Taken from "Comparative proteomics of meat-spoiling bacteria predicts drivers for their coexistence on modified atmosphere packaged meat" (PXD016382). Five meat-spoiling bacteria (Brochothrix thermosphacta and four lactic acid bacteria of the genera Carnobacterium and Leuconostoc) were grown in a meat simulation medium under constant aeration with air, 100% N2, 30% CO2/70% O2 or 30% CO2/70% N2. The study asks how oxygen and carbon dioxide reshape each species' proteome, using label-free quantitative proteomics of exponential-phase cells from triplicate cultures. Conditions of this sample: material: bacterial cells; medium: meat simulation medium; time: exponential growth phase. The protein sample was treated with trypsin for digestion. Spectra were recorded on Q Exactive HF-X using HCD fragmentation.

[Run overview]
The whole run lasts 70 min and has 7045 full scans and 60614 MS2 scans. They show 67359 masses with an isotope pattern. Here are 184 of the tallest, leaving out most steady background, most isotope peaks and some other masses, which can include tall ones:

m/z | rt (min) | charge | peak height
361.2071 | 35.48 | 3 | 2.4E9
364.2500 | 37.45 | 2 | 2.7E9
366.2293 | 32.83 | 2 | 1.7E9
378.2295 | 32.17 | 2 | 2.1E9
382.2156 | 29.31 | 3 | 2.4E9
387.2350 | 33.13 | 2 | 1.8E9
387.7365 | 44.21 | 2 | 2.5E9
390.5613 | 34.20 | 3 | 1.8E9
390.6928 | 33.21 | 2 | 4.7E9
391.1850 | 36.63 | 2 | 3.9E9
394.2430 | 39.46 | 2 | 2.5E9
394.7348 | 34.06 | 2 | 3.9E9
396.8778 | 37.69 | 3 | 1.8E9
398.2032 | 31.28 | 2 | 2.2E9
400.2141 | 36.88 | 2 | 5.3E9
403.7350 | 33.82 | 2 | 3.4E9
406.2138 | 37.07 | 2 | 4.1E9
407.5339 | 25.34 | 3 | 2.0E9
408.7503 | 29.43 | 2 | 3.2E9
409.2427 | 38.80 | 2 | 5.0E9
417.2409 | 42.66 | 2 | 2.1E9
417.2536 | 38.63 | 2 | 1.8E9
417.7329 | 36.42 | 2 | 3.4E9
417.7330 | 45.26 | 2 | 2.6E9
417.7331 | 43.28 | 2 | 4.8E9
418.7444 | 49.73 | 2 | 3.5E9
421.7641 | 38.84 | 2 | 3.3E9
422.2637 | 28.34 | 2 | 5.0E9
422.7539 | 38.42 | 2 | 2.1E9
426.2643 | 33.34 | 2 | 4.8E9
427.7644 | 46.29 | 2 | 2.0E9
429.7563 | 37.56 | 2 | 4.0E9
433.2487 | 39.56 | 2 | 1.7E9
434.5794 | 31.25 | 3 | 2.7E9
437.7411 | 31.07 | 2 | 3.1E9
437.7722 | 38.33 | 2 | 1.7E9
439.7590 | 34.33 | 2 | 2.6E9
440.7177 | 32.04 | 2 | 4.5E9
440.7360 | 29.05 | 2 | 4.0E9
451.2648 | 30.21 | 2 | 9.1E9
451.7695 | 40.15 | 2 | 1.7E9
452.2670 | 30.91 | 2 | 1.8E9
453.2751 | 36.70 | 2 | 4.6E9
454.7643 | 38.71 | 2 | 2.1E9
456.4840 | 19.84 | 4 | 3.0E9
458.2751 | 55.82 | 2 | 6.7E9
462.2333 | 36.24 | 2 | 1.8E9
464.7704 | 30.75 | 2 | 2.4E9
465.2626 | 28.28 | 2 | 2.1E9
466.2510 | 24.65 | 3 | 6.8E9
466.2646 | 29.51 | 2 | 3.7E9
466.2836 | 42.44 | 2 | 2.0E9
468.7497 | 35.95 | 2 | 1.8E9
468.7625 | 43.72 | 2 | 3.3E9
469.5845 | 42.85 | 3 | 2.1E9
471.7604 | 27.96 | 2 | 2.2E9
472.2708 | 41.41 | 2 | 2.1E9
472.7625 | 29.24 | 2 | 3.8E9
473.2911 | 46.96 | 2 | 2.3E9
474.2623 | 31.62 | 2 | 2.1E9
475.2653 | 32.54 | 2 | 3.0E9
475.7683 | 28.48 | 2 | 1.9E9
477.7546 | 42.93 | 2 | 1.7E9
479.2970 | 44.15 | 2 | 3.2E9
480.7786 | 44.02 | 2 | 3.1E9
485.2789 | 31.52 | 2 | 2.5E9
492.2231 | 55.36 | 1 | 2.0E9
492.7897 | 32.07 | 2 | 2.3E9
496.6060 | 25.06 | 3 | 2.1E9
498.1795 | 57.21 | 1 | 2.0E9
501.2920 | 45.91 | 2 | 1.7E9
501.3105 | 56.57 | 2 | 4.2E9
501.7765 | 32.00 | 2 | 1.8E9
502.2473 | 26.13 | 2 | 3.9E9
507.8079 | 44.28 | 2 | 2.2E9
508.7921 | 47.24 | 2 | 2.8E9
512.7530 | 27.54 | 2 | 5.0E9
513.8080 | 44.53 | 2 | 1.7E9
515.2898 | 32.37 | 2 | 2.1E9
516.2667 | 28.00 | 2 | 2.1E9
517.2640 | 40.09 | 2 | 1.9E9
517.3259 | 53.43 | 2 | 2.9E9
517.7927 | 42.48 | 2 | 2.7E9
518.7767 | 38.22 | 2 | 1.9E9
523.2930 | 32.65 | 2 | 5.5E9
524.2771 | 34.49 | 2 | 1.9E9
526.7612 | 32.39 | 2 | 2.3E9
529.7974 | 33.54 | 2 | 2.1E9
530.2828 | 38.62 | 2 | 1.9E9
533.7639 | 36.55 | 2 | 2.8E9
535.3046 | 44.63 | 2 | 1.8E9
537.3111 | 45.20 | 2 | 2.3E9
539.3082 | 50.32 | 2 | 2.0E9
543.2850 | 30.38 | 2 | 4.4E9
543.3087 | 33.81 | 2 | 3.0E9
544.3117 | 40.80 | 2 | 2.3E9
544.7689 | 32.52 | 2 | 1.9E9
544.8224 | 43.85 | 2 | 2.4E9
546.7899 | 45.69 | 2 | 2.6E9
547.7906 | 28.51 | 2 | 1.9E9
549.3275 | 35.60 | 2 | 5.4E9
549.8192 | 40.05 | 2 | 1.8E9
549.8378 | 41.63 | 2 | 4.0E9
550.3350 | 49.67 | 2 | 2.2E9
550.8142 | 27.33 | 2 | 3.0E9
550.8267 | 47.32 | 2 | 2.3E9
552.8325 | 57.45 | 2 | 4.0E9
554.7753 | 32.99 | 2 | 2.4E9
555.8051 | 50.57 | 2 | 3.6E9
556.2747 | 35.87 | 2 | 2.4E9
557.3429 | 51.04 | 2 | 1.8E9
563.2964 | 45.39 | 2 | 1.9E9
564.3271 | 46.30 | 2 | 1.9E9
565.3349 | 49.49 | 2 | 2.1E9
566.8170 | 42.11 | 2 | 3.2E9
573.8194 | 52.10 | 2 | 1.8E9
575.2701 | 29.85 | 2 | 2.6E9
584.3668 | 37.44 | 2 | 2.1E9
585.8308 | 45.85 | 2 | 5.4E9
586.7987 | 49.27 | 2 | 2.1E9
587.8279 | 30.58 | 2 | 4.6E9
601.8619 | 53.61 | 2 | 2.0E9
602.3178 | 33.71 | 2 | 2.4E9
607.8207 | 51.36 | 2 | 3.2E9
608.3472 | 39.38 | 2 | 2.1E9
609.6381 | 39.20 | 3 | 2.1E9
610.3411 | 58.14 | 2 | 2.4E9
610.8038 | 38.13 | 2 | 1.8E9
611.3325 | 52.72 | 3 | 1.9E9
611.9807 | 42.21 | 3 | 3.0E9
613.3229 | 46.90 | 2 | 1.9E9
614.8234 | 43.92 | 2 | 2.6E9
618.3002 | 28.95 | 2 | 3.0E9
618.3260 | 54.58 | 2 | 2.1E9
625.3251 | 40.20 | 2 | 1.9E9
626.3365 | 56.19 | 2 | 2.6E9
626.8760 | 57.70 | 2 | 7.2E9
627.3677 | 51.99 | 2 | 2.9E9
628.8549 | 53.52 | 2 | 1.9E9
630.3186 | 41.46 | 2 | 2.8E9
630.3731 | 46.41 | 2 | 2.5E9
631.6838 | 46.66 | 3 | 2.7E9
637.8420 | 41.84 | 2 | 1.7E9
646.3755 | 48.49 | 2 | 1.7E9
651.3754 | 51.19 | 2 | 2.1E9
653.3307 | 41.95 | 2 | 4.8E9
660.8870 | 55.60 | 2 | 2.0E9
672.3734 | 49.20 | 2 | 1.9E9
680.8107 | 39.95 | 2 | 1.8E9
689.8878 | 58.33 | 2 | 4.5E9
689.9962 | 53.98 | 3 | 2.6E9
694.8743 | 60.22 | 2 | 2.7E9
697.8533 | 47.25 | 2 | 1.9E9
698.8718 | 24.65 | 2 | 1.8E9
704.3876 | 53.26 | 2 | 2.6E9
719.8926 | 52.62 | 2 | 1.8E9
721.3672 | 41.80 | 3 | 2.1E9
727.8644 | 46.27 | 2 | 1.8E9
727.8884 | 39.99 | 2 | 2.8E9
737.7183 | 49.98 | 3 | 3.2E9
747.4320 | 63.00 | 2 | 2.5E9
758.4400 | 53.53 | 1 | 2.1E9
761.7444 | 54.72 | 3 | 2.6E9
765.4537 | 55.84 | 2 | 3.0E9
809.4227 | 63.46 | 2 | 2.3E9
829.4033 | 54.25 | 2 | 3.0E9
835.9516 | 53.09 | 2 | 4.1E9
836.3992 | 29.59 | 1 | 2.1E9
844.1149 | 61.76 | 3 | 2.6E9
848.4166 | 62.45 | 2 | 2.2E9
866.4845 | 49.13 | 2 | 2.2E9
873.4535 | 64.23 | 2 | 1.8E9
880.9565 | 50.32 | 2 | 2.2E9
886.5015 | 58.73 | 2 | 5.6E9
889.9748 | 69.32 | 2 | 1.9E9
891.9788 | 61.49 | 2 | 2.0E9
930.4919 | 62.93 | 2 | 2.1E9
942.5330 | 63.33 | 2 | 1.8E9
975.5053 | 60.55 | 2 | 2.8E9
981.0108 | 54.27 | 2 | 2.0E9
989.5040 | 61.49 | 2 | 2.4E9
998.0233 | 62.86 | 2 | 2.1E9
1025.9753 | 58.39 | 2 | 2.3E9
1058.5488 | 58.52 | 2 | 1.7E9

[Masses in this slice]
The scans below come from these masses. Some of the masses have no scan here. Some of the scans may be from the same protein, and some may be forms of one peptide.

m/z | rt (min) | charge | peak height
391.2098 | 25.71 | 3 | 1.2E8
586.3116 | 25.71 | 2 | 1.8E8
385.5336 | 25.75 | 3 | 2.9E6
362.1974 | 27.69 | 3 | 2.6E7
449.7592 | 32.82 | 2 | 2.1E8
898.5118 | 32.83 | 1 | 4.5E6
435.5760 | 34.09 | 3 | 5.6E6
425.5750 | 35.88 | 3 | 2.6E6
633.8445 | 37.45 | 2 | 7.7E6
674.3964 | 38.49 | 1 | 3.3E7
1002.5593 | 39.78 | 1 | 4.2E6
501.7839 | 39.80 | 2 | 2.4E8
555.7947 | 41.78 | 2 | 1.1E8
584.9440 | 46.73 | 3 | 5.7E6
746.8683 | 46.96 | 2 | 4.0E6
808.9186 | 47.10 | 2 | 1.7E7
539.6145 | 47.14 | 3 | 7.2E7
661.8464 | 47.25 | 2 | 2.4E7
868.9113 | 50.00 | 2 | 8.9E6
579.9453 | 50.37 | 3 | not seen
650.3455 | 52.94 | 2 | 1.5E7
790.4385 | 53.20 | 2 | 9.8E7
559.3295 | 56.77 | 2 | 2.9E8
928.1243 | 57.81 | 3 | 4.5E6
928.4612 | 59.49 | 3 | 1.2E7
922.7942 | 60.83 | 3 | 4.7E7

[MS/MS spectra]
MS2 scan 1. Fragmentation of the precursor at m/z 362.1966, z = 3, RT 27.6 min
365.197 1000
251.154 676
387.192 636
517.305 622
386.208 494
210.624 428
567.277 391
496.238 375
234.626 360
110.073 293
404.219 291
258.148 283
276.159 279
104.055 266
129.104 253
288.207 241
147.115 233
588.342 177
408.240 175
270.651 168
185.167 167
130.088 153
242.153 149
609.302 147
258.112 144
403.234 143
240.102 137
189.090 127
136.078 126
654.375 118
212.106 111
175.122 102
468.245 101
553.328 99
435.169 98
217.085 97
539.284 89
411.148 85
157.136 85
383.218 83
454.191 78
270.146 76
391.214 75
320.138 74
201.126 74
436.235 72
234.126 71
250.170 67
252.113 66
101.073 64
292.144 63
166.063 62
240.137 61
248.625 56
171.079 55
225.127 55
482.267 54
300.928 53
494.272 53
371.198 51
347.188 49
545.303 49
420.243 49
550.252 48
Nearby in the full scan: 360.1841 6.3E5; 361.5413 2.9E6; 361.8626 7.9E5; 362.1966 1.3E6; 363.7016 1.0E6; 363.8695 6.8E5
Plausible peptides:
1. IHNMAIQEK via the M+1 peak [firm]
Source protein: Aspartate--tRNA ligase (aspS, A0ABM9V1R7)
Explained peaks:
- 365.197: b3
- 251.154: b2
- 387.192: y3-NH3
- 517.305: y4
- 386.208: y3-H2O
- 567.277: b5
- 496.238: b4
- 110.073: imm(H)
- 404.219: y3
- 258.148: y2-H2O
- 276.159: y2
- 104.055: imm(M)
- 129.104: y1-H2O
- 147.115: y1
- 588.342: y5
- 130.088: y1-NH3
- 242.153: internal IQ
- 258.112: internal QE
- 240.102: internal QE-H2O
- 468.245: a4
- 539.284: a5
- 454.191: internal HNMA
- 252.113: internal HN
- 101.073: imm(Q)
- 248.625: b4^2+
- 371.198: internal IQE
- 347.188: b3-H2O
- 550.252: b5-NH3

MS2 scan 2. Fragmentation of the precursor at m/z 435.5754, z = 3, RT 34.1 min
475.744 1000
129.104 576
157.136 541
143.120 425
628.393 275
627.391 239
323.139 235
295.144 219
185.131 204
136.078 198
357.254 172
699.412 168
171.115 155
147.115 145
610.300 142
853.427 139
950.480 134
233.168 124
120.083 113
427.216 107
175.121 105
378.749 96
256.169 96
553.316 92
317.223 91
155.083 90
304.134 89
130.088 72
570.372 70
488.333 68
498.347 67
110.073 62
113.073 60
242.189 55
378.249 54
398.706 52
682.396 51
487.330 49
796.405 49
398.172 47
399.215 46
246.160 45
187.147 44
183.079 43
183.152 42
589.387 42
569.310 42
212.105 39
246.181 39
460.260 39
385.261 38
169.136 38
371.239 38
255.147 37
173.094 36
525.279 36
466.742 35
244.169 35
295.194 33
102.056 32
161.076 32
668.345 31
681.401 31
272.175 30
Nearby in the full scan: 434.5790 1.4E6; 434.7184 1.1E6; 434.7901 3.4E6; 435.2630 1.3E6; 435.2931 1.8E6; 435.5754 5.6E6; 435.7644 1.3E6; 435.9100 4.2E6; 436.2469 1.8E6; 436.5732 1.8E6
Plausible peptides:
1. AIAVPGGADKYSR [firm]
Source protein: Aspartate--tRNA ligase (aspS, A0ABM9V1R7)
Explained peaks:
- 475.744: y9^2+
- 157.136: a2
- 185.131: b2
- 136.078: imm(Y)
- 853.427: y8
- 950.480: y9
- 427.216: y8^2+
- 175.121: y1
- 256.169: b3
- 553.316: y4
- 398.706: y7^2+
- 796.405: y7
- 398.172: internal PGGAD
- 212.105: internal PGG
- 525.279: y10^2+
- 466.742: y9-H2O^2+
- 668.345: y5

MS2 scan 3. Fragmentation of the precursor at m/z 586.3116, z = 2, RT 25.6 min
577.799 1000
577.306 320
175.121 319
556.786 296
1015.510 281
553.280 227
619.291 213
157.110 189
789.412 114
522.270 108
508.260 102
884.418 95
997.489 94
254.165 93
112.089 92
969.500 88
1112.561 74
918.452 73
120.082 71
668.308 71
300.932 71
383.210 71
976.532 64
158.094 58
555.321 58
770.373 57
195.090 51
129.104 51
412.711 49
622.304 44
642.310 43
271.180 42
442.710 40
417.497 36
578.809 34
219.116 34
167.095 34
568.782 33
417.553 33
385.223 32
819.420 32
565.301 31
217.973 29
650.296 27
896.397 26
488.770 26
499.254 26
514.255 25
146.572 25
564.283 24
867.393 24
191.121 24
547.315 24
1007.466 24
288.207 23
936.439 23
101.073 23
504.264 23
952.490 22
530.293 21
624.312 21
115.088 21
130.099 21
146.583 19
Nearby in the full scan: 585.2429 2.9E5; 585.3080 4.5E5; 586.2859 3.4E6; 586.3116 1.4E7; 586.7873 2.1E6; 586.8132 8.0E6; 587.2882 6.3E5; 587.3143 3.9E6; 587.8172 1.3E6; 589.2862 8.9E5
Plausible peptides:
1. RPEMQQNLR [firm]
Source protein: Aspartate--tRNA ligase (aspS, A0ABM9V1R7)
Explained peaks:
- 577.799: prec-NH3^2+
- 577.306: prec-H2O^2+
- 175.121: y1
- 1015.510: y8
- 157.110: y1-H2O
- 789.412: y6
- 508.260: y8^2+
- 884.418: b7
- 997.489: b8
- 254.165: b2
- 112.089: imm(R-NH3)
- 969.500: a8
- 918.452: y7
- 383.210: b3
- 158.094: y1-NH3
- 770.373: b6
- 642.310: b5
- 271.180: y2-NH3
- 442.710: b7^2+
- 385.223: y3-NH3
- 499.254: b8^2+
- 514.255: b4
- 867.393: b7-NH3
- 288.207: y2
- 101.073: imm(Q)

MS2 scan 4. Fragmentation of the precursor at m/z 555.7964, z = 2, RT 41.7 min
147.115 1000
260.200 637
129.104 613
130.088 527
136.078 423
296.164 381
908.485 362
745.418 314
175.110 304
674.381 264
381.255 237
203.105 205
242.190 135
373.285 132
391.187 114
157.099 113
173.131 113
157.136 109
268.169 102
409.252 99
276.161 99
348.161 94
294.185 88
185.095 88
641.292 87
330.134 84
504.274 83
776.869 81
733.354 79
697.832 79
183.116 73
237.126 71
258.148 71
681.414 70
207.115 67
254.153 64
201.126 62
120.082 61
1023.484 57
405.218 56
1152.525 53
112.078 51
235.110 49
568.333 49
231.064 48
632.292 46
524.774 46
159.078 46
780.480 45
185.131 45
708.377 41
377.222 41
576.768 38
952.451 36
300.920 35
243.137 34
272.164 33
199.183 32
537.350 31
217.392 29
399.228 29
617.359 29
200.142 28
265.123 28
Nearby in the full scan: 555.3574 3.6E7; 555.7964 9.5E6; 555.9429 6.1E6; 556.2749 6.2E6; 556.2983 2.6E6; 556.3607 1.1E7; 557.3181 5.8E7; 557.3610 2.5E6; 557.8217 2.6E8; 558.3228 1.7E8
Plausible peptides:
1. TTYAGLIDEK [firm]
Source protein: Aspartate--tRNA ligase (aspS, A0ABM9V1R7)
Explained peaks:
- 147.115: y1
- 129.104: y1-H2O
- 130.088: y1-NH3
- 136.078: imm(Y)
- 908.485: y8
- 745.418: y7
- 175.110: a2
- 674.381: y6
- 203.105: b2
- 391.187: y3
- 276.161: y2
- 348.161: b3-H2O
- 185.095: b2-H2O
- 504.274: y4
- 237.126: internal TY-CO
- 258.148: y2-H2O
- 207.115: internal YA-CO
- 405.218: internal YAGL
- 235.110: internal YA
- 399.228: internal GLID
- 617.359: y5
- 265.123: internal TY
Apparently also in the isolation window: LSAIEEAEDREEFK, charge 3, m/z 555.94; its peaks: b2 201.126, b3 272.164, y2 294.185, y5 708.377, y7 952.451, y8 1023.484

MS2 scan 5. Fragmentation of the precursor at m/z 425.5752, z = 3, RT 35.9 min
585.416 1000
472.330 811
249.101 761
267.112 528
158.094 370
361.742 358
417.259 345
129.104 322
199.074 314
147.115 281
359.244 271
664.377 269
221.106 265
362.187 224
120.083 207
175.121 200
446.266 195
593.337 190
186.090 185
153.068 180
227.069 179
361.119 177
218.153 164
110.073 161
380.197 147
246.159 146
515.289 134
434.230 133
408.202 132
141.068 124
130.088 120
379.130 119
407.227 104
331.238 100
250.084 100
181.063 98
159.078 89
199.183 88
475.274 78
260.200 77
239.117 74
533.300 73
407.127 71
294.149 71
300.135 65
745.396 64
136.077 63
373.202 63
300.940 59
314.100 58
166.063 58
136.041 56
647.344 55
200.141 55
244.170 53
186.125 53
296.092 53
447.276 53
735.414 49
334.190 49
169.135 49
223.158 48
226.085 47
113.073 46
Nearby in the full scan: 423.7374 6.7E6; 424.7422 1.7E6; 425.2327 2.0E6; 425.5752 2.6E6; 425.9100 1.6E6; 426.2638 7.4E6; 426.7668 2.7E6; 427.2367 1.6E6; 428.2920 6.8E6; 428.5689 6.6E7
Plausible peptides:
1. SGKIEINVTDAK [good]
Source protein: Aspartate--tRNA ligase (aspS, A0ABM9V1R7)
Explained peaks:
- 129.104: y1-H2O
- 147.115: y1
- 218.153: y2
- 515.289: b5
- 434.230: y4
- 130.088: y1-NH3
- 533.300: y5
- 647.344: y6
- 200.141: y2-H2O
Apparently also in the isolation window: EHILLAR, charge 2, m/z 426.26; its peaks: y1 175.121, y2 246.159, b2 267.112, y3 359.244, b3 380.197, y4 472.330, y5 585.416

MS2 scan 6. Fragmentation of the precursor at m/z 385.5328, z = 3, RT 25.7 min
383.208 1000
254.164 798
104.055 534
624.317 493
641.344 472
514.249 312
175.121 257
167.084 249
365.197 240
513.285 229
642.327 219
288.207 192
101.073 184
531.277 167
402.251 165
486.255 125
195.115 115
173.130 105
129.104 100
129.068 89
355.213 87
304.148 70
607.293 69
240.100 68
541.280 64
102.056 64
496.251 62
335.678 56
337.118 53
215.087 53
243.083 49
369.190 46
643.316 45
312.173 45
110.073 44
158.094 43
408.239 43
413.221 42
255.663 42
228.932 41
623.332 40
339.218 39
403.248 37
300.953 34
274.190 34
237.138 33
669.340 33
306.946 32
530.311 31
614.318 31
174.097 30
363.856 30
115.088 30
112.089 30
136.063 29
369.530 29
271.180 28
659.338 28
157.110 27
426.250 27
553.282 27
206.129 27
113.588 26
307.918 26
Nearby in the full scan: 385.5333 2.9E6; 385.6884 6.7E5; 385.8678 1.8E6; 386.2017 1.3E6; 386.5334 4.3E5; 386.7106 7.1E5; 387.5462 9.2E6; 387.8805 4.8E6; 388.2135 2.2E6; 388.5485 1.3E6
Plausible peptides:
1. RPEMQ(-17.03)QNLR [speculative]
2. RPEMQQ(-17.03)NLR [speculative]
Source protein: Aspartate--tRNA ligase (aspS, A0ABM9V1R7), if the peptide is right
Explained peaks, taking the likeliest candidate:
- 383.208: b3
- 254.164: b2
- 104.055: imm(M)
- 624.317: y5-NH3
- 641.344: y5
- 514.249: b4
- 175.121: y1
- 365.197: b3-H2O
- 513.285: y4-NH3
- 288.207: y2
- 101.073: imm(Q)
- 402.251: y3
- 486.255: a4
- 355.213: a3
- 240.100: internal Q(-17.03)Q
- 102.056: imm(E)
- 215.087: internal MQ(-17.03)-CO
- 243.083: internal MQ(-17.03)
- 158.094: y1-NH3
- 237.138: b2-NH3
- 530.311: y4
- 112.089: imm(R-NH3)
- 271.180: y2-NH3
- 157.110: y1-H2O

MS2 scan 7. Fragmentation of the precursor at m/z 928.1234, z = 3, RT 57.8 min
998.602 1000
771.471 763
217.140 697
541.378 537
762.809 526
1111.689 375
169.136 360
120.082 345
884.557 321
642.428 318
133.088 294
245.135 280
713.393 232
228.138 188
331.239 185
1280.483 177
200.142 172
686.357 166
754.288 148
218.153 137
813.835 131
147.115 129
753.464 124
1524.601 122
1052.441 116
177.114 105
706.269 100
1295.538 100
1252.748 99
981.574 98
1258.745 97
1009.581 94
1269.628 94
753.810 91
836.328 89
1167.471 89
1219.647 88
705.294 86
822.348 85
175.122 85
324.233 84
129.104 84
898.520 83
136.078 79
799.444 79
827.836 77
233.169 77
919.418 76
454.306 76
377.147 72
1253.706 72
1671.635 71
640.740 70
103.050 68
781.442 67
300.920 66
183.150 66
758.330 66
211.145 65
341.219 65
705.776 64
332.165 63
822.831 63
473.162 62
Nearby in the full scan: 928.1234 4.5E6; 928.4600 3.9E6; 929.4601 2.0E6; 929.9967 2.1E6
Plausible peptides:
1. IMSSAMHFM(+15.99)DQNDFINIETPILAK [fair]
2. IMSSAM(+15.99)HFMDQNDFINIETPILAK [speculative]
Source protein: Aspartate--tRNA ligase (aspS, A0ABM9V1R7)
Explained peaks, taking the likeliest candidate:
- 998.602: y9
- 771.471: y7
- 217.140: a2
- 541.378: y5
- 762.809: b13^2+
- 1111.689: y10
- 120.082: imm(F)
- 884.557: y8
- 642.428: y6
- 245.135: b2
- 228.138: internal IN
- 331.239: y3
- 200.142: y2-H2O
- 754.288: b13-NH3^2+
- 218.153: y2
- 147.115: y1
- 753.464: y7-H2O
- 1524.601: b13
- 1052.441: b9
- 1295.538: b11
- 981.574: y9-NH3
- 1258.745: y11
- 1269.628: y22^2+
- 753.810: b13-H2O^2+
- 1167.471: b10
- 705.294: b12^2+
- 324.233: internal PIL
- 129.104: y1-H2O
- 799.444: y14-H2O^2+
- 827.836: b14-NH3^2+
- 377.147: internal NDF
- 183.150: internal PI-CO
- 758.330: b7
- 211.145: internal PI
- 332.165: b3

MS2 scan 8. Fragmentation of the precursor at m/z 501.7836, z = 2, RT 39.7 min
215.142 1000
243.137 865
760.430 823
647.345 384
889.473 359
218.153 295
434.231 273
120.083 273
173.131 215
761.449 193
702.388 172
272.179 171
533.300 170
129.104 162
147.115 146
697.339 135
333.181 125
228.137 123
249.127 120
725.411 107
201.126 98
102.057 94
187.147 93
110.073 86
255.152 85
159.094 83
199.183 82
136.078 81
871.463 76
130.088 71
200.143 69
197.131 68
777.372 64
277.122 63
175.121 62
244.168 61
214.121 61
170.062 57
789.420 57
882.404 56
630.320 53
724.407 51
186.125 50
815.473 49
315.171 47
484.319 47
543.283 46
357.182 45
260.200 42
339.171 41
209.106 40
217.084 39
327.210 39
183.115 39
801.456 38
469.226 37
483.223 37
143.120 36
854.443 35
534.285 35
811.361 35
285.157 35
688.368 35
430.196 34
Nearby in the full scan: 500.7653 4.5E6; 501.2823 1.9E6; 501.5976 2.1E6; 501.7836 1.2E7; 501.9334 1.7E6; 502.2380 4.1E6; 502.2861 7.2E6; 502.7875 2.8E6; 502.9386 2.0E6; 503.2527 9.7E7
Relative to scan 5, the neutral mass is about 272.15 Da lighter. The peaks in common include scan 5's y1, y2, y4, y5 and y6. Shifted by that mass: scan 5's b5 to 243.137 (b2 here).
Plausible peptides:
1. IEINVTDAK [firm]
Source protein: Aspartate--tRNA ligase (aspS, A0ABM9V1R7)
Explained peaks:
- 215.142: a2
- 243.137: b2
- 760.430: y7
- 647.345: y6
- 889.473: y8
- 218.153: y2
- 434.231: y4
- 533.300: y5
- 129.104: y1-H2O
- 147.115: y1
- 333.181: y3
- 228.137: internal IN
- 201.126: y2-NH3
- 102.057: imm(E)
- 871.463: y8-H2O
- 130.088: y1-NH3
- 200.143: y2-H2O
- 214.121: internal NV
- 630.320: y6-NH3
- 186.125: internal NV-CO
- 315.171: y3-H2O
- 357.182: internal EIN
- 339.171: internal EIN-H2O
- 209.106: y4-NH3^2+
- 217.084: internal TD
- 327.210: internal INV
- 430.196: internal NVTD

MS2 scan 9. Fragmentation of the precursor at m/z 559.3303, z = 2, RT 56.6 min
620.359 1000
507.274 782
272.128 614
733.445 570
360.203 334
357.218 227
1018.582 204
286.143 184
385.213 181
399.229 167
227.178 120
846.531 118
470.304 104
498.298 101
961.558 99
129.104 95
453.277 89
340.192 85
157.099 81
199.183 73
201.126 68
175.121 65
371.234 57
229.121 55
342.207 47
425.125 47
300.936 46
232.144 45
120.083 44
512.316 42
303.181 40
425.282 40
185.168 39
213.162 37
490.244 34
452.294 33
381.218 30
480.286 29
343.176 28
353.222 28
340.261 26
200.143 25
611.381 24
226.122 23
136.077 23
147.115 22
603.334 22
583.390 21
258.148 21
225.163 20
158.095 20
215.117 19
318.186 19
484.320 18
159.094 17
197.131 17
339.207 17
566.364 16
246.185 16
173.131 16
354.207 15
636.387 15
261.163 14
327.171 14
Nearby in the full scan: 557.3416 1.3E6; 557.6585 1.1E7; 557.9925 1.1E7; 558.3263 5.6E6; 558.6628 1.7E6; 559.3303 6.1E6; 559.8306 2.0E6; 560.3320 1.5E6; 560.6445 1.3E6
Plausible peptides:
1. VGDLLLFGAGR [firm]
Source protein: Aspartate--tRNA ligase (aspS, A0ABM9V1R7)
Explained peaks:
- 620.359: y6
- 507.274: y5
- 272.128: b3
- 733.445: y7
- 360.203: y4
- 357.218: a4
- 1018.582: y10
- 286.143: internal GDL
- 385.213: b4
- 399.229: internal GDLL
- 227.178: internal LL
- 846.531: y8
- 470.304: a5
- 498.298: b5
- 961.558: y9
- 129.104: a2
- 157.099: b2
- 199.183: internal LL-CO
- 201.126: internal DL-CO
- 175.121: y1
- 229.121: internal DL
- 342.207: internal DLL
- 232.144: y2
- 120.083: imm(F)
- 303.181: y3
- 490.244: y5-NH3
- 480.286: b5-H2O
- 343.176: y4-NH3
- 340.261: internal LLL
- 611.381: b6
- 603.334: y6-NH3
- 583.390: a6
- 158.095: y1-NH3
- 215.117: y2-NH3
- 318.186: internal LFG
- 261.163: internal LF

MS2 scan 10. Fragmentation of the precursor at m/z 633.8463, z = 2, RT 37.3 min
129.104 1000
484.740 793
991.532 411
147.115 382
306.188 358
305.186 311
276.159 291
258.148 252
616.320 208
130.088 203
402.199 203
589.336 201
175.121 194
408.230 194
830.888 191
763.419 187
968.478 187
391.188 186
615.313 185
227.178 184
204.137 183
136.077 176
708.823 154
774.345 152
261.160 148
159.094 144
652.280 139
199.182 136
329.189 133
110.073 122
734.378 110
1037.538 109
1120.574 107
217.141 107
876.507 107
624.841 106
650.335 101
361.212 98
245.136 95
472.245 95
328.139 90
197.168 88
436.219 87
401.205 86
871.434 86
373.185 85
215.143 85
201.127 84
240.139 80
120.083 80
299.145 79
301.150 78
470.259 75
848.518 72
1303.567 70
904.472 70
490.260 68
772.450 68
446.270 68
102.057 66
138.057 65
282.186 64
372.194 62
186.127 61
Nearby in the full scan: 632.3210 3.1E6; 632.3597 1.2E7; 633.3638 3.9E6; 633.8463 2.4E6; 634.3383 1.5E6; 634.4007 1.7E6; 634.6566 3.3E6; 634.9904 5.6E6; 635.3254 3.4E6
Relative to scan 4, the neutral mass is about 156.10 Da heavier. Shared peaks include scan 4's y1, y2 and y3.
Plausible peptides:
1. RTTYAGLIDEK [firm]
Source protein: Aspartate--tRNA ligase (aspS, A0ABM9V1R7)
Explained peaks:
- 129.104: y1-H2O
- 991.532: b9
- 147.115: y1
- 276.159: y2
- 258.148: y2-H2O
- 130.088: y1-NH3
- 763.419: b7
- 391.188: y3
- 136.077: imm(Y)
- 1120.574: b10
- 876.507: b8
- 624.841: prec-H2O^2+
- 650.335: b6
- 102.057: imm(E)

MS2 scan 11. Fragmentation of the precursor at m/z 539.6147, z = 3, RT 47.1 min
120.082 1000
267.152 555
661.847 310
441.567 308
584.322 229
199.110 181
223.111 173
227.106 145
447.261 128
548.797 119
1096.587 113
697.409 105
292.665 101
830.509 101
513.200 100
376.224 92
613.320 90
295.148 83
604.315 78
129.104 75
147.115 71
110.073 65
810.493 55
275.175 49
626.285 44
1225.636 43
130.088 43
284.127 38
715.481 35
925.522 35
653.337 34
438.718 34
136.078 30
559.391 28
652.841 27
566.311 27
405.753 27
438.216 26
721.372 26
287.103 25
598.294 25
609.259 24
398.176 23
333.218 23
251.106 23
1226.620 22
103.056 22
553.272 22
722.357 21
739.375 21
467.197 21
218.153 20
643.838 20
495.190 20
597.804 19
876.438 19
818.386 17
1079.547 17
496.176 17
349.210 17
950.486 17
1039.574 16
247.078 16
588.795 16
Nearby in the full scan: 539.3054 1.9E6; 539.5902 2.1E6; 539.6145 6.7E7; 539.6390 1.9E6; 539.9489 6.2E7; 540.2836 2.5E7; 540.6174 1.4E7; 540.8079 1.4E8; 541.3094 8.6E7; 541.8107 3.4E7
Plausible peptides:
1. FFPEGNDLIHATGAK [firm]
Source protein: Aspartate--tRNA ligase (aspS, A0ABM9V1R7)
Explained peaks:
- 120.082: imm(F)
- 267.152: a2
- 661.847: y13^2+
- 441.567: y13^3+
- 584.322: y6
- 199.110: internal PE-CO
- 227.106: internal PE
- 447.261: y5
- 548.797: y11^2+
- 1096.587: y11
- 697.409: y7
- 292.665: y6^2+
- 513.200: internal PEGND
- 376.224: y4
- 613.320: y12^2+
- 295.148: b2
- 604.315: y12-H2O^2+
- 129.104: y1-H2O
- 147.115: y1
- 110.073: imm(H)
- 810.493: y8
- 275.175: y3
- 626.285: internal PEGNDL
- 1225.636: y12
- 130.088: y1-NH3
- 284.127: internal PEG
- 925.522: y9
- 653.337: y13-NH3^2+
- 652.841: y13-H2O^2+
- 566.311: y6-H2O
- 405.753: y8^2+
- 287.103: internal GND
- 218.153: y2
- 349.210: y7^2+
- 1039.574: y10

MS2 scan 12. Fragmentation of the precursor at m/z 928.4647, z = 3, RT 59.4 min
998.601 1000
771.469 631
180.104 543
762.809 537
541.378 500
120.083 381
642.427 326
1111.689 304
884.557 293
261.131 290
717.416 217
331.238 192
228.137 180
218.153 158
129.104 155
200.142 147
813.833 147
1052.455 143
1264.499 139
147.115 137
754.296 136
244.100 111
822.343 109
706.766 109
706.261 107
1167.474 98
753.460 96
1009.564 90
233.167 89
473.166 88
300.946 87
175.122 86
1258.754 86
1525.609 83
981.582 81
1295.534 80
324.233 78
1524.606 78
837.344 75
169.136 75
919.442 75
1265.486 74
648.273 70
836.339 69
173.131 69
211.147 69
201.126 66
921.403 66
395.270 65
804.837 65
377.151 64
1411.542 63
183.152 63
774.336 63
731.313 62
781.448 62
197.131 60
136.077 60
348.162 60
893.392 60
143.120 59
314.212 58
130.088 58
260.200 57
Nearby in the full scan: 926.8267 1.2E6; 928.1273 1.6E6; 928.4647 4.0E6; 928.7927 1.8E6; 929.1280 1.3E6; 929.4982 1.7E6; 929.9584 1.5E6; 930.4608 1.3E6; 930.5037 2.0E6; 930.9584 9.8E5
Plausible peptides:
1. IM(+15.99)SSAMHFMDQNDFINIETPILAK via the M+1 peak [firm]
Source protein: Aspartate--tRNA ligase (aspS, A0ABM9V1R7)
Explained peaks:
- 998.601: y9
- 771.469: y7
- 762.809: b13^2+
- 541.378: y5
- 120.083: imm(F)
- 642.427: y6
- 1111.689: y10
- 884.557: y8
- 261.131: b2
- 331.238: y3
- 228.137: internal IN
- 218.153: y2
- 129.104: y1-H2O
- 200.142: y2-H2O
- 1052.455: b9
- 147.115: y1
- 754.296: b13-NH3^2+
- 1167.474: b10
- 753.460: y7-H2O
- 473.166: internal DQND
- 1258.754: y11
- 1525.609: b13 13C
- 981.582: y9-NH3
- 1295.534: b11
- 324.233: internal PIL
- 1524.606: b13
- 648.273: b11^2+
- 836.339: b14^2+
- 211.147: internal PI
- 201.126: y2-NH3
- 921.403: b8
- 395.270: internal PILA
- 377.151: internal NDF
- 183.152: internal PI-CO
- 774.336: b7
- 197.131: b2-CH4SO
- 348.162: b3
- 314.212: y3-NH3
- 130.088: y1-NH3

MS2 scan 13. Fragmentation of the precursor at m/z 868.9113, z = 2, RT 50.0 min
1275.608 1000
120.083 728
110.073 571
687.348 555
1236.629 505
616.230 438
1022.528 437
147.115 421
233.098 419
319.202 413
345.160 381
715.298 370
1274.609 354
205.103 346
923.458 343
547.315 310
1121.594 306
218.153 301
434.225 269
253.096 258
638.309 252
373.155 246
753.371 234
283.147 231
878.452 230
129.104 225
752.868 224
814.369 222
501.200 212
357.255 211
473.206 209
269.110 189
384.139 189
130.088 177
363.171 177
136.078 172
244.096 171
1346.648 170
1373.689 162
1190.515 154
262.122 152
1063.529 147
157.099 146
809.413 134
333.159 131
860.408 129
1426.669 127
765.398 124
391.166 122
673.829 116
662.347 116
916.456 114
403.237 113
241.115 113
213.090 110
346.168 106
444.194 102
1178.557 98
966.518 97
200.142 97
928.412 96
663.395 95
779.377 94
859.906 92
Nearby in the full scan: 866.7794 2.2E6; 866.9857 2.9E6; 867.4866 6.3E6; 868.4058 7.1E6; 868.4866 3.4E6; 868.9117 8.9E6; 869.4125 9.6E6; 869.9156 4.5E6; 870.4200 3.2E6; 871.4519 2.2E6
Plausible peptides:
1. TMMHDVVNFDLDTAK [firm]
Source protein: Aspartate--tRNA ligase (aspS, A0ABM9V1R7)
Explained peaks:
- 120.083: imm(F)
- 110.073: imm(H)
- 687.348: y12^2+
- 1236.629: y11
- 616.230: b5
- 1022.528: y9
- 147.115: y1
- 233.098: b2
- 319.202: y3
- 715.298: b6
- 205.103: a2
- 923.458: y8
- 547.315: y5
- 1121.594: y10
- 218.153: y2
- 253.096: internal HD
- 753.371: y13^2+ 13C
- 129.104: y1-H2O
- 752.868: y13^2+
- 814.369: b7
- 501.200: b4
- 473.206: a4
- 269.110: internal MH
- 384.139: internal MHD
- 130.088: y1-NH3
- 1373.689: y12
- 1190.515: b10
- 262.122: internal NF
- 809.413: y7
- 860.408: prec-NH3^2+
- 662.347: y6
- 241.115: internal MH-CO
- 200.142: y2-H2O
- 928.412: b8
- 859.906: prec-H2O^2+

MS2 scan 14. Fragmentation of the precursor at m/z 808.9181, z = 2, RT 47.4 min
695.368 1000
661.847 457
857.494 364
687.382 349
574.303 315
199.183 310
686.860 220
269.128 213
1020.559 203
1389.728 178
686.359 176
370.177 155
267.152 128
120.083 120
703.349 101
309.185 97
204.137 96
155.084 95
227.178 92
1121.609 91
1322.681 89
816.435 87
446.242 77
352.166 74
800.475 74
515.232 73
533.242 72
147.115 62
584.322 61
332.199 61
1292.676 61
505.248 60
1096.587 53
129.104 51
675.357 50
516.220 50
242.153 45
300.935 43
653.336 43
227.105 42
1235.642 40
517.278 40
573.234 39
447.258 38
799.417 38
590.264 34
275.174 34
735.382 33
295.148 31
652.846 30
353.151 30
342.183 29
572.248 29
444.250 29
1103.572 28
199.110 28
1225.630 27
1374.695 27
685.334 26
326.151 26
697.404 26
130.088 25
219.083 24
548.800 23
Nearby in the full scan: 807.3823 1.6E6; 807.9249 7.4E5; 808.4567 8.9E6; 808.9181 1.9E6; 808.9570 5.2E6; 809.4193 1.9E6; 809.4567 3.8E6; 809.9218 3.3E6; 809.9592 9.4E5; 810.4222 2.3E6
The same neutral mass as scan 11, at another charge and at about the same time. Recurring here: that scan's y3, y5, y6, y7, y11, y11^2+, y12 and y13^2+.
Plausible peptides:
1. FFPEGNDLIHATGAK [firm]
Source protein: Aspartate--tRNA ligase (aspS, A0ABM9V1R7)
Explained peaks:
- 661.847: y13^2+
- 267.152: a2
- 120.083: imm(F)
- 1322.681: y13
- 147.115: y1
- 584.322: y6
- 1096.587: y11
- 129.104: y1-H2O
- 653.336: y13-NH3^2+
- 447.258: y5
- 275.174: y3
- 735.382: y14^2+
- 295.148: b2
- 652.846: y13-H2O^2+
- 1225.630: y12
- 697.404: y7
- 130.088: y1-NH3
- 548.800: y11^2+
Apparently also in the isolation window: LIPGNTYGIIGANGAGK, charge 2, m/z 808.46; its peaks: y2 204.137, b2 227.178, y4 332.199, y5 446.242, y6 517.278, y7 574.303, y8 687.382, y9 800.475, b8 816.435, y10 857.494, y11 1020.559, y12 1121.609, y14 1292.676, y15 1389.728

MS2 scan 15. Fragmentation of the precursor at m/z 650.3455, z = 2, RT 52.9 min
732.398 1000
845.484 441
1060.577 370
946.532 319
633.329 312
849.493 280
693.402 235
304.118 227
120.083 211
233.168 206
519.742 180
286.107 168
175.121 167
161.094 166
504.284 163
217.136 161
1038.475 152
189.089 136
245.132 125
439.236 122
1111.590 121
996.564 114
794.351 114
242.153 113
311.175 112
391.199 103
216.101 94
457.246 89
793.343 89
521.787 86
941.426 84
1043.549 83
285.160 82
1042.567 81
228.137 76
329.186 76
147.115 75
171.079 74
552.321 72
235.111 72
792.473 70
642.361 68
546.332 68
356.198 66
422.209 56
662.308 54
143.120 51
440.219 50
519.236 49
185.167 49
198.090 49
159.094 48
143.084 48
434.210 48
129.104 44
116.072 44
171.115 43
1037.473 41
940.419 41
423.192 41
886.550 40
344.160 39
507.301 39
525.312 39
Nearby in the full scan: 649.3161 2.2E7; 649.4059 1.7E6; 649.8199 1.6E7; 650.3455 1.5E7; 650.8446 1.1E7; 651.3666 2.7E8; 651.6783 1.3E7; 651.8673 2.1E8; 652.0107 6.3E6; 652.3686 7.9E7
Plausible peptides:
1. TSDFGVFTNAIK [good]
Source protein: Aspartate--tRNA ligase (aspS, A0ABM9V1R7)
Explained peaks:
- 849.493: y8
- 693.402: y6
- 304.118: b3
- 120.083: imm(F)
- 286.107: b3-H2O
- 161.094: a2
- 189.089: b2
- 1111.590: y10
- 996.564: y9
- 147.115: y1
- 171.079: b2-H2O
- 792.473: y7
- 546.332: y5
- 434.210: internal FTNA
- 129.104: y1-H2O

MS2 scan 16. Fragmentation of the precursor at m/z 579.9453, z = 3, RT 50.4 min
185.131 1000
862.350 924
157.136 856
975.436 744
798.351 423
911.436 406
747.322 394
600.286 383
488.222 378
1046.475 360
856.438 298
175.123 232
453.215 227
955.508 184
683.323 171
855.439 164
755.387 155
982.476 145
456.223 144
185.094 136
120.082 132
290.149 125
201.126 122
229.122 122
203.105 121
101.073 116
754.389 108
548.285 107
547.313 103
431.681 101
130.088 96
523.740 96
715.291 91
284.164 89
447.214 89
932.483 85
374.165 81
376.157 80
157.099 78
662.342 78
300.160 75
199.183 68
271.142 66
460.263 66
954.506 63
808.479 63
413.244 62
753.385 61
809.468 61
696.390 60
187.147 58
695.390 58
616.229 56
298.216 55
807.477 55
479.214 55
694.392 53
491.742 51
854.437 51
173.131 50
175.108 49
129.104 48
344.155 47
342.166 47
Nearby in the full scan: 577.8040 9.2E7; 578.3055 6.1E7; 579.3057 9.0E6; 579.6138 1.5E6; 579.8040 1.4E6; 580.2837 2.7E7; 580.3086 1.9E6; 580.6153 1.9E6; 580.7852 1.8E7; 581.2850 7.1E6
Plausible peptides:
1. TMMHDVVNFDLDTAK via the M+1 peak [tentative]
Source protein: Aspartate--tRNA ligase (aspS, A0ABM9V1R7), if the peptide is right
Explained peaks:
- 453.215: y8-H2O^2+
- 120.082: imm(F)
- 201.126: y2-NH3
- 547.313: y5
- 130.088: y1-NH3
- 715.291: b6
- 662.342: y6
- 616.229: b5

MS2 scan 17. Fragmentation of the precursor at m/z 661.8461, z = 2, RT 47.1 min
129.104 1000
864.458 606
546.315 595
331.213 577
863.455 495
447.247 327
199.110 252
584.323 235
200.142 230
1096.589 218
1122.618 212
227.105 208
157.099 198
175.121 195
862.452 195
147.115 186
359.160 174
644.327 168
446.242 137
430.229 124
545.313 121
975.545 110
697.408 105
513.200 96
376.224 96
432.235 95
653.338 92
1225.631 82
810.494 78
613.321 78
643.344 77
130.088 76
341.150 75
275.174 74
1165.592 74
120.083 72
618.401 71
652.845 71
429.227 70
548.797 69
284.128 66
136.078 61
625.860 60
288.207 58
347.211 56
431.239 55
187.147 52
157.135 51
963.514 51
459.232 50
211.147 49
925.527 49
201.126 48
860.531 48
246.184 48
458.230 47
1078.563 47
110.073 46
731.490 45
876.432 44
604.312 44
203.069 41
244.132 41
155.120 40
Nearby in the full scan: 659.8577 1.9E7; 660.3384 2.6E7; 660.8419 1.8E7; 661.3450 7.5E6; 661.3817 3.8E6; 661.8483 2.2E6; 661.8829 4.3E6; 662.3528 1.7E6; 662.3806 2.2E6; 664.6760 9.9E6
Relative to scan 14, this peptide measures about 294.14 Da lighter. The peaks in common include scan 14's y1, y3, y6, y7, y11, y11^2+ and y12.
Plausible peptides:
1. PEGNDLIHATGAK [firm]
Source protein: Aspartate--tRNA ligase (aspS, A0ABM9V1R7)
Explained peaks:
- 129.104: y1-H2O
- 199.110: a2
- 584.323: y6
- 200.142: y2-H2O
- 1096.589: y11
- 227.105: b2
- 147.115: y1
- 697.408: y7
- 513.200: b5
- 376.224: y4
- 653.338: prec-NH3^2+
- 1225.631: y12
- 810.494: y8
- 613.321: y12^2+
- 130.088: y1-NH3
- 275.174: y3
- 652.845: prec-H2O^2+
- 548.797: y11^2+
- 284.128: b3
- 925.527: y9
- 201.126: y2-NH3
- 110.073: imm(H)
- 876.432: b8
- 604.312: y12-H2O^2+

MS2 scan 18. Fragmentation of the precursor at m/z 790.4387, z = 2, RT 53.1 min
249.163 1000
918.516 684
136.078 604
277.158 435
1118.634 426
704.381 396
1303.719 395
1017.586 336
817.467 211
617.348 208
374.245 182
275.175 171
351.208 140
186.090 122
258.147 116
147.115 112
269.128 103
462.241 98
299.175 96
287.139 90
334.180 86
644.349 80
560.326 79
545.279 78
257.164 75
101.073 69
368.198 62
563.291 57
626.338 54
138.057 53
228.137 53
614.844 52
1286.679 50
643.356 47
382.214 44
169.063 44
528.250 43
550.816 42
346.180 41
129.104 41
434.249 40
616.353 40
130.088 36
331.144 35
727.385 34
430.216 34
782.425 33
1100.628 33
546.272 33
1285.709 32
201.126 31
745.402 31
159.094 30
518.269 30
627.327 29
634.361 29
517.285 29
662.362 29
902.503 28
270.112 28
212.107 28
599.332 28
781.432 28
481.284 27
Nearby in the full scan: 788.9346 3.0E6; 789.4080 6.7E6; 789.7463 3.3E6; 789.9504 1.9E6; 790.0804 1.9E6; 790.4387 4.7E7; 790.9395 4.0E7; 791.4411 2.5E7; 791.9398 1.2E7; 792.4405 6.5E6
Plausible peptides:
1. YLGQTVTLSGWVQK [firm]
Source protein: Aspartate--tRNA ligase (aspS, A0ABM9V1R7)
Explained peaks:
- 249.163: a2
- 918.516: y8
- 136.078: imm(Y)
- 277.158: b2
- 1118.634: y10
- 704.381: y6
- 1303.719: y12
- 1017.586: y9
- 817.467: y7
- 617.348: y5
- 374.245: y3
- 275.175: y2
- 186.090: internal GQ
- 258.147: y2-NH3
- 147.115: y1
- 269.128: internal GQT-H2O
- 462.241: b4
- 299.175: internal LGQ
- 287.139: internal GQT
- 334.180: b3
- 644.349: b6-H2O
- 560.326: y4
- 545.279: b5-H2O
- 257.164: y2-H2O
- 101.073: imm(Q)
- 563.291: b5
- 228.137: internal VQ
- 614.844: y11-H2O^2+
- 1286.679: y12-NH3
- 643.356: y12-H2O^2+
- 550.816: y10-H2O^2+
- 129.104: y1-H2O
- 130.088: y1-NH3
- 331.144: internal SGW
- 430.216: internal SGWV
- 1100.628: y10-H2O
- 1285.709: y12-H2O
- 201.126: internal TV
- 745.402: b7-H2O
- 159.094: imm(W)
- 634.361: a6
- 662.362: b6
- 781.432: prec-H2O^2+

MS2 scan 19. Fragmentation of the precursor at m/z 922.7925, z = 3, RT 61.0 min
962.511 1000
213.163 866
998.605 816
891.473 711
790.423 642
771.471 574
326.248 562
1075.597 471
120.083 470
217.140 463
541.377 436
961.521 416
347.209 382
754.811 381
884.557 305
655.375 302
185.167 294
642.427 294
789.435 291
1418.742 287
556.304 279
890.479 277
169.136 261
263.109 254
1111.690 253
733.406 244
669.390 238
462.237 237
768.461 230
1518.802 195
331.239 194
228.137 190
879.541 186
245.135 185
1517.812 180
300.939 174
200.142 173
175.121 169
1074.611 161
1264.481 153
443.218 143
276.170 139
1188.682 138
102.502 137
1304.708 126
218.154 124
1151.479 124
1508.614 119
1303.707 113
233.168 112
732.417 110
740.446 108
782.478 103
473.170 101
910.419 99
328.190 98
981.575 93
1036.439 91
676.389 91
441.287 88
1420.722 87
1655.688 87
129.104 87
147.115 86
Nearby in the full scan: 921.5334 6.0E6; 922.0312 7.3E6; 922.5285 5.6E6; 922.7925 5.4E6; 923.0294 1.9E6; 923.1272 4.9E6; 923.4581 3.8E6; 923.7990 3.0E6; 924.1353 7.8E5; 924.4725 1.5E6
Plausible peptides:
1. IMSSAMHFMDQNDFINIETPILAK [firm]
Source protein: Aspartate--tRNA ligase (aspS, A0ABM9V1R7)
Explained peaks:
- 998.605: y9
- 771.471: y7
- 120.083: imm(F)
- 217.140: a2
- 541.377: y5
- 754.811: b13^2+
- 884.557: y8
- 642.427: y6
- 1111.690: y10
- 331.239: y3
- 245.135: b2
- 200.142: y2-H2O
- 218.154: y2
- 1151.479: b10
- 1508.614: b13
- 473.170: internal DQND
- 981.575: y9-NH3
- 1655.688: b14
- 129.104: y1-H2O
- 147.115: y1

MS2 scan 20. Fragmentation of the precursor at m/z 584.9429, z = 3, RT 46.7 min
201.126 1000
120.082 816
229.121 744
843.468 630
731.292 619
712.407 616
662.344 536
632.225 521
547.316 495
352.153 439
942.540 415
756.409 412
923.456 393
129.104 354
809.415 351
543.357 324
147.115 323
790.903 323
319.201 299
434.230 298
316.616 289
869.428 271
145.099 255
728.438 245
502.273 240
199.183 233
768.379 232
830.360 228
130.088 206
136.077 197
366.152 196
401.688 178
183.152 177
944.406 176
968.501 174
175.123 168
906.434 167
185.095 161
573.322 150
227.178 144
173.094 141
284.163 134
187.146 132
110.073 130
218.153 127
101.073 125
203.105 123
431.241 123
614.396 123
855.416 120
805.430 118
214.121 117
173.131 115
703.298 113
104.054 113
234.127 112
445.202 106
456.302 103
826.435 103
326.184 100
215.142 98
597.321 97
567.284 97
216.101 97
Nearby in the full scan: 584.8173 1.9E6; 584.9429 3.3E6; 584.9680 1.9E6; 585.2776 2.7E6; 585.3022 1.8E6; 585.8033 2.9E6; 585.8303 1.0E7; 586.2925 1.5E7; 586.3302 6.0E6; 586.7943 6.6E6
Against scan 13, this peptide measures about 16.00 Da heavier. Recurring here: that scan's y1, y2, y3, y5, y6, y7 and y8. Moved by the same mass: scan 13's b5 to 632.225, b6 to 731.292, b7 to 830.360, b8 to 944.406.
Plausible peptides:
1. TMM(+15.99)HDVVNFDLDTAK [fair]
2. TM(+15.99)MHDVVNFDLDTAK [speculative]
Source protein: Aspartate--tRNA ligase (aspS, A0ABM9V1R7)
Explained peaks, taking the likeliest candidate:
- 201.126: y2-NH3
- 120.082: imm(F)
- 731.292: b6
- 662.344: y6
- 632.225: b5
- 547.316: y5
- 923.456: y8
- 129.104: y1-H2O
- 809.415: y7
- 147.115: y1
- 319.201: y3
- 434.230: y4
- 316.616: b5^2+
- 145.099: internal TA-CO
- 830.360: b7
- 130.088: y1-NH3
- 366.152: b6^2+
- 944.406: b8
- 906.434: y8-NH3
- 173.094: internal TA
- 110.073: imm(H)
- 218.153: y2
- 214.121: internal VN
- 703.298: a6
- 104.054: imm(M)
Apparently also in the isolation window: DLVDNAPSIVK, charge 2, m/z 585.83; its peaks: b2 229.121, y5 543.357, y6 614.396, y7 728.438, y8 843.468, y9 942.540

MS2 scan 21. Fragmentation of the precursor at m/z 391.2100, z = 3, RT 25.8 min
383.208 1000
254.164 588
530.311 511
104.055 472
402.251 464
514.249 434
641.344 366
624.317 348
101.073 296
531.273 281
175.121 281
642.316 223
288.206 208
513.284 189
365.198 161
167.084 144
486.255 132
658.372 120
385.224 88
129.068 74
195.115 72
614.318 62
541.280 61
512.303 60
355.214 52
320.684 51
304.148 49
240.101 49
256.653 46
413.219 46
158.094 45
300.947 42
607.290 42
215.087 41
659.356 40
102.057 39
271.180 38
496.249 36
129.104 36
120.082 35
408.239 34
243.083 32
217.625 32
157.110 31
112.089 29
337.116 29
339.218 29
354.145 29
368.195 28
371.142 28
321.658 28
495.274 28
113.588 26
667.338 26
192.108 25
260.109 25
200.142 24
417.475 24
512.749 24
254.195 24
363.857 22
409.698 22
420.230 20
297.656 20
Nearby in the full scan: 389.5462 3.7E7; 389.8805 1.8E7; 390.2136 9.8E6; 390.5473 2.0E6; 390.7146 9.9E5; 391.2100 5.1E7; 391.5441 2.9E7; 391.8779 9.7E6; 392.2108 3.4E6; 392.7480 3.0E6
Same neutral mass as scan 3, at another charge and at about the same time. The peaks in common include that scan's b2, b3, b4, b5, y1 and y2.
Plausible peptides:
1. RPEMQQNLR [firm]
Source protein: Aspartate--tRNA ligase (aspS, A0ABM9V1R7)
Explained peaks:
- 383.208: b3
- 254.164: b2
- 530.311: y4
- 104.055: imm(M)
- 402.251: y3
- 514.249: b4
- 641.344: y5-NH3
- 101.073: imm(Q)
- 175.121: y1
- 642.316: b5
- 288.206: y2
- 513.284: y4-NH3
- 365.198: b3-H2O
- 486.255: a4
- 658.372: y5
- 385.224: y3-NH3
- 614.318: a5
- 512.303: y4-H2O
- 355.214: a3
- 158.094: y1-NH3
- 102.057: imm(E)
- 271.180: y2-NH3
- 157.110: y1-H2O
- 112.089: imm(R-NH3)
- 321.658: b5^2+
- 192.108: b3^2+
- 260.109: internal MQ

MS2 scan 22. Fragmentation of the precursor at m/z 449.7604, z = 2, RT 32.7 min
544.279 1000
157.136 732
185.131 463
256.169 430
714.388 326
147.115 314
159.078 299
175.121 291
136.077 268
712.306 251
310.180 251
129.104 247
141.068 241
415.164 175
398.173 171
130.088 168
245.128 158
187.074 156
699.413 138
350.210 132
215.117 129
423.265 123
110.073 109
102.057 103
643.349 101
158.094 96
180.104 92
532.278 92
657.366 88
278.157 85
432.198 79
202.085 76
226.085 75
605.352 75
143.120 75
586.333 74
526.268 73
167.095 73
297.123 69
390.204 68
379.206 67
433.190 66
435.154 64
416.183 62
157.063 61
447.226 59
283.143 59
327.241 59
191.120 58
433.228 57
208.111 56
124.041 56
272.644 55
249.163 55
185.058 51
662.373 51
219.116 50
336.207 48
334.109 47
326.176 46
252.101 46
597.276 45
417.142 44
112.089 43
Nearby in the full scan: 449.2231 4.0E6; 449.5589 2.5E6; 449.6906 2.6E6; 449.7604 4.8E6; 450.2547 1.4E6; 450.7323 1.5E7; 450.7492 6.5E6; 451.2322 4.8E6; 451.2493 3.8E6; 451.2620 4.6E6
Against scan 2, the neutral mass is about 406.20 Da lighter. Recurring here: that scan's b2 and b3. Moved by the same mass, divided by the ion's charge: scan 2's y4 to 147.115 (y1 here), y7 to 390.204 (y4 here), y8 to 447.226 (y5 here), y9 to 544.279 (y6 here), y9^2+ to 272.644 (y6^2+ here).
Plausible peptides:
1. AIAVPGGADK [firm]
Source protein: Aspartate--tRNA ligase (aspS, A0ABM9V1R7)
Explained peaks:
- 544.279: y6
- 157.136: a2
- 185.131: b2
- 256.169: b3
- 714.388: y8
- 147.115: y1
- 159.078: internal AD-CO
- 129.104: y1-H2O
- 398.173: internal PGGAD
- 130.088: y1-NH3
- 187.074: internal AD
- 643.349: y7
- 526.268: y6-H2O
- 390.204: y4
- 447.226: y5
- 283.143: internal PGGA
- 272.644: y6^2+

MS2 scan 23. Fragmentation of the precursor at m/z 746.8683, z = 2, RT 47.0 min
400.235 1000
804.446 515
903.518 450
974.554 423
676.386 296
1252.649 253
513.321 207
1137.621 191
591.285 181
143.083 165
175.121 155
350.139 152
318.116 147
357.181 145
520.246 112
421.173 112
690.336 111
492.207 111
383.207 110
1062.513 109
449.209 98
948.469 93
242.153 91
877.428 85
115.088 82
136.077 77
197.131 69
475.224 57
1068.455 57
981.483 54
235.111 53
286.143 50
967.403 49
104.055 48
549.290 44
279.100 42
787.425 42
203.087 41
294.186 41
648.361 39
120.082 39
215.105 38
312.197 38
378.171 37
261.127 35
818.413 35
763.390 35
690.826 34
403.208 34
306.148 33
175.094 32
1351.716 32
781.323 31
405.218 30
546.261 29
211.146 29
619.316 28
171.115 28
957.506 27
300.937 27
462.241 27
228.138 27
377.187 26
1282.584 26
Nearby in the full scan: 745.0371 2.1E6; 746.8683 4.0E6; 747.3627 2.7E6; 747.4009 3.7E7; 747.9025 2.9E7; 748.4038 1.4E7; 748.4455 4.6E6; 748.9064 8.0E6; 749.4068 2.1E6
Plausible peptides:
1. IPTLTWQESM(+15.99)DR [good]
Source protein: Aspartate--tRNA ligase (aspS, A0ABM9V1R7)
Explained peaks:
- 175.121: y1
- 1068.455: y8
- 967.403: y7
- 104.055: imm(M)
- 294.186: b3-H2O
- 312.197: b3
- 781.323: y6
- 211.146: b2
- 1282.584: y10
Apparently also in the isolation window: AAVDYAVQYIPQR, charge 2, m/z 747.40; its peaks: b2 143.083, b3 242.153, b4 357.181, y3 400.235, y4 513.321, b5 520.246, b6 591.285, y5 676.386, y6 804.446, b8 818.413, y7 903.518, y8 974.554, b9 981.483, y9 1137.621, y10 1252.649, y11 1351.716

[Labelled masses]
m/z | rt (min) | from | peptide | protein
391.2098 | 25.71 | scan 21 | RPEMQQNLR | aspS
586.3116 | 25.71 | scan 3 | RPEMQQNLR | aspS
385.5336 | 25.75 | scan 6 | RPEMQ(-17.03)QNLR (only a guess) | aspS, if the peptide is right
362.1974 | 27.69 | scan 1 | IHNMAIQEK via the M+1 peak | aspS
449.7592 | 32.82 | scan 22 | AIAVPGGADK | aspS
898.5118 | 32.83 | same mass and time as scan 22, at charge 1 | AIAVPGGADK | aspS
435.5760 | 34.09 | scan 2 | AIAVPGGADKYSR | aspS
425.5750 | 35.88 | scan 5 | SGKIEINVTDAK | aspS
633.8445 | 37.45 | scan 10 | RTTYAGLIDEK | aspS
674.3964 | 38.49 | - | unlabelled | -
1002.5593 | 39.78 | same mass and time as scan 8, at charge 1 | IEINVTDAK | aspS
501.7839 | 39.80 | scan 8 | IEINVTDAK | aspS
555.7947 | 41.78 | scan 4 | TTYAGLIDEK | aspS
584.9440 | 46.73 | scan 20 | TMM(+15.99)HDVVNFDLDTAK (site uncertain) | aspS
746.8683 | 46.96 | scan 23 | IPTLTWQESM(+15.99)DR | aspS
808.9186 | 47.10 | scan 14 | FFPEGNDLIHATGAK | aspS
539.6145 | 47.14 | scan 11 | FFPEGNDLIHATGAK | aspS
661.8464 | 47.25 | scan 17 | PEGNDLIHATGAK | aspS
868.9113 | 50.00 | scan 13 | TMMHDVVNFDLDTAK | aspS
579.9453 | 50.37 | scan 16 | TMMHDVVNFDLDTAK via the M+1 peak (uncertain) | aspS, if the peptide is right
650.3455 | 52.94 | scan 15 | TSDFGVFTNAIK | aspS
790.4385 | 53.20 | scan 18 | YLGQTVTLSGWVQK | aspS
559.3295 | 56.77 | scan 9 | VGDLLLFGAGR | aspS
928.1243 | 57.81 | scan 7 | IMSSAMHFM(+15.99)DQNDFINIETPILAK (site uncertain) | aspS
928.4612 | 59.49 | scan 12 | IM(+15.99)SSAMHFMDQNDFINIETPILAK via the M+1 peak | aspS
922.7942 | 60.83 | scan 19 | IMSSAMHFMDQNDFINIETPILAK | aspS

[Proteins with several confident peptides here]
- Scans 1, 2, 3, 4, 5, 7, 8, 9, 10, 11, 12, 13, 14, 15, 17, 18, 19, 20, 21, 22 and 23: 16 peptides of Aspartate--tRNA ligase (aspS, A0ABM9V1R7). These scans cover residues 3-27, 90-101, 134-142, 147-170, 257-283, 306-317, 324-336, 371-396 and 492-500 of its 588 residues. Scans 6 and 16 may belong here too.